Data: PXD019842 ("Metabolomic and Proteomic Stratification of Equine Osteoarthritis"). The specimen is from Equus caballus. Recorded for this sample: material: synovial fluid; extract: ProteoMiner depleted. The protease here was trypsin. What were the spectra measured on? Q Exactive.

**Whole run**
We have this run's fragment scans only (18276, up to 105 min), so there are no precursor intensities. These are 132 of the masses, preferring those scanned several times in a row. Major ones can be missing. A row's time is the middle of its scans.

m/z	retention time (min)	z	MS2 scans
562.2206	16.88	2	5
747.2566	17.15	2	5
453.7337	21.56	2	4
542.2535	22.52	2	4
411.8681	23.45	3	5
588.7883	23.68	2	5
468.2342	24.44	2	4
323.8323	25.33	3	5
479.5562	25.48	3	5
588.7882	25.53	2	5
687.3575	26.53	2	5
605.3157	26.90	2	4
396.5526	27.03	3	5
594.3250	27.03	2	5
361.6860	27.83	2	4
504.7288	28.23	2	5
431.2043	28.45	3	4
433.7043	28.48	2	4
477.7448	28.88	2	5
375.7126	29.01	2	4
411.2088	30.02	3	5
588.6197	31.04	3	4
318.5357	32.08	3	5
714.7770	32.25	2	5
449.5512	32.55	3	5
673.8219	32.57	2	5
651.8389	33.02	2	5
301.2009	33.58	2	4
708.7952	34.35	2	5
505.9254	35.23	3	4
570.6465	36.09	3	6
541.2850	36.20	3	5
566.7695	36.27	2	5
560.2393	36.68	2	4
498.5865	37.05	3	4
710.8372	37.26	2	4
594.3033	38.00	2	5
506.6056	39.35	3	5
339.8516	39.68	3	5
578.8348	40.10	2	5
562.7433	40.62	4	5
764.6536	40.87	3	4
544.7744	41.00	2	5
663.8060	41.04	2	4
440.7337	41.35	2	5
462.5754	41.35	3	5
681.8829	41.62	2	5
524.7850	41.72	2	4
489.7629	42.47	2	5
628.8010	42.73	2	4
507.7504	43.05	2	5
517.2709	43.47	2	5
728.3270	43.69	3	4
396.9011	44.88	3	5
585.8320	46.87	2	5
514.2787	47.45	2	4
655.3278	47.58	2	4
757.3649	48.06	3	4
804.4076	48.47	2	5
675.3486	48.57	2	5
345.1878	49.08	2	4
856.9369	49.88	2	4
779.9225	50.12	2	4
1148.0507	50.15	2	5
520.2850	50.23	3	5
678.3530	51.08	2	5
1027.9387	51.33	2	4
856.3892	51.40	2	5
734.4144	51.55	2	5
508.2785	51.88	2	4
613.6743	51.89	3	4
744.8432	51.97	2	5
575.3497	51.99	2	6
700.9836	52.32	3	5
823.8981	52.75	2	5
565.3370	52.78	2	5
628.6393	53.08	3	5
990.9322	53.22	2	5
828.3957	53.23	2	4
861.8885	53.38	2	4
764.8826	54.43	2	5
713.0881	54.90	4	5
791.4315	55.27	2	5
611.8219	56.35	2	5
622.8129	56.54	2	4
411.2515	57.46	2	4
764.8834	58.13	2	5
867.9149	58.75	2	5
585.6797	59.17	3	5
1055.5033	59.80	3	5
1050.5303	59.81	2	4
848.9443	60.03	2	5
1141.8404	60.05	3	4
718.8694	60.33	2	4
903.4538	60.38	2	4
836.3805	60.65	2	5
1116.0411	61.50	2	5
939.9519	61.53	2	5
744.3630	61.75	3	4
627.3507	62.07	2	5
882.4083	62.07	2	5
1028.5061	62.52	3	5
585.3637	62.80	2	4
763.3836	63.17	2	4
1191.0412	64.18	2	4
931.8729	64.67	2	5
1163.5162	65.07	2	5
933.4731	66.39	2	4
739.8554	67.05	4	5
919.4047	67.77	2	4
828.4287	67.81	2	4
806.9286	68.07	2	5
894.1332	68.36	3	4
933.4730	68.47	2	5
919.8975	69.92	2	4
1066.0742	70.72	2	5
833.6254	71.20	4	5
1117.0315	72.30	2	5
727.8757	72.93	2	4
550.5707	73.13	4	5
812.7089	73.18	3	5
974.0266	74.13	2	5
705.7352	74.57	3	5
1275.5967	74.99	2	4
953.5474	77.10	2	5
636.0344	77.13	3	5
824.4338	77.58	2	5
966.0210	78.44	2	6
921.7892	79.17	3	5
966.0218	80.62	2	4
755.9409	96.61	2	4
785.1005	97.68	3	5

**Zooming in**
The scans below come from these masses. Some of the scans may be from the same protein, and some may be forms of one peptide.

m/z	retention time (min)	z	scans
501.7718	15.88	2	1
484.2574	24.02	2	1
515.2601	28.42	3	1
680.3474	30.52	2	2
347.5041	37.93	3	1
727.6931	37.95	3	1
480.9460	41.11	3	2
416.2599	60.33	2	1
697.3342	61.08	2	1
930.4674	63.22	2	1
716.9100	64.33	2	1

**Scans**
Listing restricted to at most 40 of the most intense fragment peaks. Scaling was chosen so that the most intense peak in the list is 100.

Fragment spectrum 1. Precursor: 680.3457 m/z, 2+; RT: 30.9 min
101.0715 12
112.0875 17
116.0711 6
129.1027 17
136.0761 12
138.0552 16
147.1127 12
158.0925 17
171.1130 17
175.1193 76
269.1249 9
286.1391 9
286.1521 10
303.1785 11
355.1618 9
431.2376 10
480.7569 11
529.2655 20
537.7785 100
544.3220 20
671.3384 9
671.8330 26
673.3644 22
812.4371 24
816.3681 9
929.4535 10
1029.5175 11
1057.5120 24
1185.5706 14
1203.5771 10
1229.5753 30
Sequence: IGDNMRELQQR
Confidence in the match: 0.99
Source protein: Apolipoprotein A-IV (APOA4, A0A5F5PEE6)
Peak annotations:
m/z 101.07: imm Q
m/z 112.09: imm R-NH3
m/z 158.09: y1-NH3
m/z 171.11: b2
m/z 175.12: y1
m/z 286.14: b3
m/z 286.15: y2-NH3
m/z 303.18: y2
m/z 431.24: y3
m/z 480.76: y7²⁺
m/z 537.78: y8²⁺
m/z 544.32: y4
m/z 671.34: parent-H2O²⁺
m/z 671.83: parent-NH3²⁺
m/z 673.36: y5
m/z 812.44: y6-NH3
m/z 816.37: b7
m/z 929.45: b8
m/z 1029.52: a9
m/z 1057.51: b9
m/z 1185.57: b10
m/z 1229.58: y10-NH3

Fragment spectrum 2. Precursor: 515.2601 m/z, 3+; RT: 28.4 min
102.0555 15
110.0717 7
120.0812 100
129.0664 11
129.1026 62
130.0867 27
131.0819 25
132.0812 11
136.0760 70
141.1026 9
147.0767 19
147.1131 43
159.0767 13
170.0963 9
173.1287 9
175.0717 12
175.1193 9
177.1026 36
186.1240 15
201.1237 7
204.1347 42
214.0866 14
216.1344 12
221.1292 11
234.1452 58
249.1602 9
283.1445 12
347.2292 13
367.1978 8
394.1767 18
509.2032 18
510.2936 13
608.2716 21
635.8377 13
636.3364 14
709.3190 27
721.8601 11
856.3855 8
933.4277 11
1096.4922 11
Sequence: TGDTRESSSIYISK
Confidence in the match: 0.99
Source protein: UDP-glucose 6-dehydrogenase (UGDH, A0A3Q2HZR9)
Peak annotations:
m/z 102.06: imm E
m/z 129.10: y1-H2O
m/z 130.09: y1-NH3
m/z 131.08: a2
m/z 136.08: imm Y
m/z 147.11: y1
m/z 159.08: b2
m/z 216.13: y2-H2O
m/z 234.15: y2
m/z 347.23: y3
m/z 510.29: y4
m/z 635.84: y11²⁺
m/z 636.34: y11²⁺ isotope
m/z 721.86: y13²⁺

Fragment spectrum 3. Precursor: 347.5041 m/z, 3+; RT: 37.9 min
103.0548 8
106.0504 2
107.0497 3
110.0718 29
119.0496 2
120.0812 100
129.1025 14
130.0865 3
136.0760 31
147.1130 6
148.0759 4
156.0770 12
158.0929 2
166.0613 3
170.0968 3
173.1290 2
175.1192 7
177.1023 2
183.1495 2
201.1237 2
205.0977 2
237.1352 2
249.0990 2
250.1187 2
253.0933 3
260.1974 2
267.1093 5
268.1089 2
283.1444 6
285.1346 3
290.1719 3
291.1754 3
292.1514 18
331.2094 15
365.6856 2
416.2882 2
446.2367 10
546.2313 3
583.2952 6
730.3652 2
Sequence: FYFHDGVR
Confidence in the match: 0.99
Source protein: Importin 5 (IPO5, F7C5S4)
Peak annotations:
m/z 110.07: imm H
m/z 120.08: imm F
m/z 136.08: imm Y
m/z 158.09: y1-NH3
m/z 175.12: y1
m/z 253.09: int. HD
m/z 283.14: a2
m/z 285.13: int. FH
m/z 292.15: y5²⁺
m/z 331.21: y3
m/z 365.69: y6²⁺
m/z 446.24: y4
m/z 583.30: y5
m/z 730.37: y6

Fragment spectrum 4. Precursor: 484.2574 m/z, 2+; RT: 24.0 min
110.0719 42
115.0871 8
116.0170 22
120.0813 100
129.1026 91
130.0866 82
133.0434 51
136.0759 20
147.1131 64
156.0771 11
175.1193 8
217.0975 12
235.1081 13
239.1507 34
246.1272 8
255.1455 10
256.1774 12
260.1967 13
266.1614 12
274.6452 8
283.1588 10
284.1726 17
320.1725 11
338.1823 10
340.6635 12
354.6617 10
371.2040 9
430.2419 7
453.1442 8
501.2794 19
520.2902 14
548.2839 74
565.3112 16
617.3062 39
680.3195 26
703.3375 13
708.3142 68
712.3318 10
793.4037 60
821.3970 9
Sequence: VRYEC(cam)IK
Confidence in the match: 0.90
Source protein: Complement factor H (CFH, F6ZQ77)
Peak annotations:
m/z 129.10: y1-H2O
m/z 130.09: y1-NH3
m/z 133.04: imm C(cam)
m/z 136.08: imm Y
m/z 147.11: y1
m/z 239.15: b2-NH3
m/z 256.18: b2
m/z 260.20: y2
m/z 274.65: b4²⁺
m/z 354.66: b5²⁺
m/z 453.14: int. YEC(cam)
m/z 520.29: a4
m/z 548.28: b4
m/z 680.32: a5
m/z 708.31: b5
m/z 712.33: y5
m/z 793.40: a6
m/z 821.40: b6

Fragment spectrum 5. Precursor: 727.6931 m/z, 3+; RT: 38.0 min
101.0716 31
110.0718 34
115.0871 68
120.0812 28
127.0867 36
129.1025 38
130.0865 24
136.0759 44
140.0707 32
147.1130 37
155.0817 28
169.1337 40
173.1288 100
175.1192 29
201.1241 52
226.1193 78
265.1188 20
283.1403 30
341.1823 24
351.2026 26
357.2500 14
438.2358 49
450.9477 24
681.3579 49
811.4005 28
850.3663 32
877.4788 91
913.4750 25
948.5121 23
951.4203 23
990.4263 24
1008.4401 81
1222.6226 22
Sequence: ESSRFQDTGPQAPVGSVYQK
Confidence in the match: 0.90
Source protein: Drebrin-like protein (DBNL, A0A5F5PJ10)
Peak annotations:
m/z 101.07: imm Q
m/z 120.08: imm F
m/z 127.09: int. GP-CO
m/z 129.10: y1-H2O
m/z 130.09: y1-NH3
m/z 136.08: imm Y
m/z 147.11: y1
m/z 155.08: int. GP
m/z 226.12: int. PQ
m/z 283.14: int. GPQ
m/z 341.18: y6²⁺
m/z 438.24: y3
m/z 681.36: y6
m/z 850.37: b7
m/z 877.48: y8
m/z 948.51: y9
m/z 951.42: b8
m/z 990.43: b9-H2O
m/z 1008.44: b9

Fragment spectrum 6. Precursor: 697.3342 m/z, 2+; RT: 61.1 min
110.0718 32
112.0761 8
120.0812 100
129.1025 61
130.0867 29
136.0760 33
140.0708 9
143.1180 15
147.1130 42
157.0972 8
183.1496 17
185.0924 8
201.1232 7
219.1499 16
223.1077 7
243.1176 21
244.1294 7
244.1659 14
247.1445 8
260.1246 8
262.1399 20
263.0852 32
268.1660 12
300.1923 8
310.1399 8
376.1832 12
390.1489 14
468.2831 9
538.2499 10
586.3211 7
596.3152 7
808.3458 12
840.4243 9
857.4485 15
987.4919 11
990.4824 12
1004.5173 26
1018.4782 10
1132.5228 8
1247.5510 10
Sequence: C(pyrocam)FVFDRPINDK
Confidence in the match: 0.70
Other contenders: something else, 0.30
Source protein: Guanylate binding protein family member 6 (GBP6, A0A3Q2LTG3), if the peptide is right
Peak annotations:
m/z 120.08: imm F
m/z 129.10: y1-H2O
m/z 130.09: y1-NH3
m/z 147.11: y1
m/z 219.15: int. FV-CO
m/z 244.13: y2-H2O
m/z 247.14: int. FV
m/z 262.14: y2
m/z 263.09: a2
m/z 376.18: y3
m/z 390.15: b3
m/z 586.32: y5
m/z 808.35: b6
m/z 840.42: y7-NH3
m/z 857.45: y7
m/z 987.49: y8-NH3
m/z 990.48: a8
m/z 1004.52: y8
m/z 1018.48: b8
m/z 1132.52: b9
m/z 1247.55: b10

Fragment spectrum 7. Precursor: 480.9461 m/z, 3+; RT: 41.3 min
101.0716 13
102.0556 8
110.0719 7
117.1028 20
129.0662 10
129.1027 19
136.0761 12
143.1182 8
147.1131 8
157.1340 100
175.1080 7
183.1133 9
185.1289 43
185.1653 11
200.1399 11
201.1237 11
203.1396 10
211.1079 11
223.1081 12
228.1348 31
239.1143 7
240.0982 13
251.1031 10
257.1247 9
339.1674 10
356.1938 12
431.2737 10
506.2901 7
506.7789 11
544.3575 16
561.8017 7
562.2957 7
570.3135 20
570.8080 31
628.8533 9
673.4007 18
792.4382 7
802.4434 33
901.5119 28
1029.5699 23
Sequence: ALVQQVEELRQK
Confidence in the match: 0.99
Source protein: Apolipoprotein A-IV (APOA4, A0A5F5PEE6)
Peak annotations:
m/z 101.07: imm Q
m/z 102.06: imm E
m/z 129.10: y1-H2O
m/z 147.11: y1
m/z 157.13: a2
m/z 185.13: b2
m/z 200.14: int. VQ-CO
m/z 228.13: int. VQ
m/z 257.12: int. QQ
m/z 356.19: int. VQQ
m/z 431.27: y3
m/z 506.78: y8-NH3²⁺
m/z 544.36: y4
m/z 570.31: y9-H2O²⁺
m/z 570.81: y9-NH3²⁺
m/z 628.85: y10²⁺
m/z 673.40: y5
m/z 802.44: y6
m/z 901.51: y7
m/z 1029.57: y8

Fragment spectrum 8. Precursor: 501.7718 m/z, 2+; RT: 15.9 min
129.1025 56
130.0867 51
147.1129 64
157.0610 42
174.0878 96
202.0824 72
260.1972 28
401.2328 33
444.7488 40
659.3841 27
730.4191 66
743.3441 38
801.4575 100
Sequence: NSAANRELK
Confidence in the match: 0.99
Source protein: Uncharacterized protein (A0A9L0TEW1)
Peak annotations:
m/z 129.10: y1-H2O
m/z 130.09: y1-NH3
m/z 147.11: y1
m/z 174.09: a2
m/z 202.08: b2
m/z 260.20: y2
m/z 401.23: y7²⁺
m/z 444.75: y8²⁺
m/z 659.38: y5
m/z 730.42: y6
m/z 743.34: b7
m/z 801.46: y7

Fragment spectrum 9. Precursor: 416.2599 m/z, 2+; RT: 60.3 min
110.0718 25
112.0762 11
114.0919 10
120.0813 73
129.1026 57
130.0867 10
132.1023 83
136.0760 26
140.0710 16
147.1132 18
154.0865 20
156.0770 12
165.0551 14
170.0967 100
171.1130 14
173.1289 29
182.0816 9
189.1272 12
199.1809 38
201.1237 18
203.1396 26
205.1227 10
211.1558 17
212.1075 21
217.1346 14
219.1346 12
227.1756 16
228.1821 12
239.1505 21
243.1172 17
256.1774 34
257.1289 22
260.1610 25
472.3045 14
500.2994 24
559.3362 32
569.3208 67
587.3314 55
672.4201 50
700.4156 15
Sequence: RVPFSLL
Confidence in the match: 0.95
Source protein: Heat shock protein beta-1 (HSPB1, A0A3Q2GTN6)
Peak annotations:
m/z 114.09: y1-H2O
m/z 120.08: imm F
m/z 132.10: y1
m/z 227.18: y2-H2O
m/z 228.18: a2
m/z 239.15: b2-NH3
m/z 256.18: b2
m/z 472.30: a4
m/z 500.30: b4
m/z 559.34: a5
m/z 569.32: b5-H2O
m/z 587.33: b5
m/z 672.42: a6
m/z 700.42: b6

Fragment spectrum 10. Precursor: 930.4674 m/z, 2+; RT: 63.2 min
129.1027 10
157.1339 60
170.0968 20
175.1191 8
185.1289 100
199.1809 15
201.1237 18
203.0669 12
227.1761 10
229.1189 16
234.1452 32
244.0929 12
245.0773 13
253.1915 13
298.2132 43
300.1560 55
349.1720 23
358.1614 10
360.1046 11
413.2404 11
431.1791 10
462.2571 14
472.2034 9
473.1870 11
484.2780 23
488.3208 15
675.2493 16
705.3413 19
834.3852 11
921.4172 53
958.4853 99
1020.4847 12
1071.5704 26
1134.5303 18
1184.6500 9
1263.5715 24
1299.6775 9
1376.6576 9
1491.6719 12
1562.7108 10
Sequence: ALLADIENVSENELDSK
Confidence in the match: 0.99
Source protein: Guanylate binding protein family member 6 (GBP6, A0A3Q2LTG3)
Peak annotations:
m/z 129.10: y1-H2O
m/z 157.13: a2
m/z 185.13: b2
m/z 199.18: int. LL-CO
m/z 201.12: int. DI-CO
m/z 203.07: int. DS
m/z 227.18: int. LL
m/z 229.12: int. DI
m/z 234.15: y2
m/z 244.09: int. EN
m/z 298.21: b3
m/z 300.16: int. LAD
m/z 349.17: y3
m/z 358.16: int. DIE
m/z 413.24: int. LLAD
m/z 462.26: y4
m/z 472.20: int. DIEN
m/z 484.28: b5
m/z 705.34: y6
m/z 834.39: y7
m/z 921.42: y8
m/z 1020.48: y9
m/z 1134.53: y10
m/z 1263.57: y11
m/z 1376.66: y12
m/z 1491.67: y13
m/z 1562.71: y14

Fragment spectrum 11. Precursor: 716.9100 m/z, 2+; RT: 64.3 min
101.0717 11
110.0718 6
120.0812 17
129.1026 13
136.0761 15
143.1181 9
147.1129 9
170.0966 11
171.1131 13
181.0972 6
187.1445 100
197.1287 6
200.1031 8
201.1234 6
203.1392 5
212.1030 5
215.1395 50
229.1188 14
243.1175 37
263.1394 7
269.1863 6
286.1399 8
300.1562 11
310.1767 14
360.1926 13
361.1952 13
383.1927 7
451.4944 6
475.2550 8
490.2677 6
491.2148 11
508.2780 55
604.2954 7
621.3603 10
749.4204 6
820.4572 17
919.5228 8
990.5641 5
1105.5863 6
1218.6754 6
Sequence: TLLDAVAQLPTYK
Confidence in the match: 0.99
Source protein: Xanthine dehydrogenase/oxidase (LOC100054601, A0A3Q2H3V8)
Peak annotations:
m/z 101.07: imm Q
m/z 129.10: y1-H2O
m/z 136.08: imm Y
m/z 143.12: int. AV-CO
m/z 147.11: y1
m/z 171.11: int. AV
m/z 187.14: a2
m/z 197.13: b2-H2O
m/z 200.10: int. AQ
m/z 201.12: int. LD-CO
m/z 215.14: b2
m/z 229.12: int. LD
m/z 286.14: int. DAV
m/z 300.16: int. LDA
m/z 310.18: y2
m/z 475.26: int. LPTY
m/z 490.27: y4-H2O
m/z 508.28: y4
m/z 621.36: y5
m/z 749.42: y6
m/z 820.46: y7
m/z 919.52: y8
m/z 990.56: y9
m/z 1105.59: y10
m/z 1218.68: y11

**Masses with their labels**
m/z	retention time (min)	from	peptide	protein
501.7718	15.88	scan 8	NSAANRELK	Uncharacterized protein (A0A9L0TEW1)
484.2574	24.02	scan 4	VRYEC(cam)IK	CFH
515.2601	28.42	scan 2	TGDTRESSSIYISK	UGDH
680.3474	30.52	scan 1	IGDNMRELQQR	APOA4
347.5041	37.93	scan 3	FYFHDGVR	IPO5
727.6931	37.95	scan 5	ESSRFQDTGPQAPVGSVYQK	DBNL
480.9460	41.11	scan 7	ALVQQVEELRQK	APOA4
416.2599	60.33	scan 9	RVPFSLL	HSPB1
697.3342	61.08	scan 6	C(pyrocam)FVFDRPINDK (uncertain)	GBP6, if the peptide is right
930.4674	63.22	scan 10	ALLADIENVSENELDSK	GBP6
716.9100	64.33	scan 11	TLLDAVAQLPTYK	Xanthine dehydrogenase/oxidase (A0A3Q2H3V8)

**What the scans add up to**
- Scans 1 and 7: 2 peptides of Apolipoprotein A-IV (APOA4, A0A5F5PEE6). These scans cover residues 124-134 and 317-328 of its 381 residues.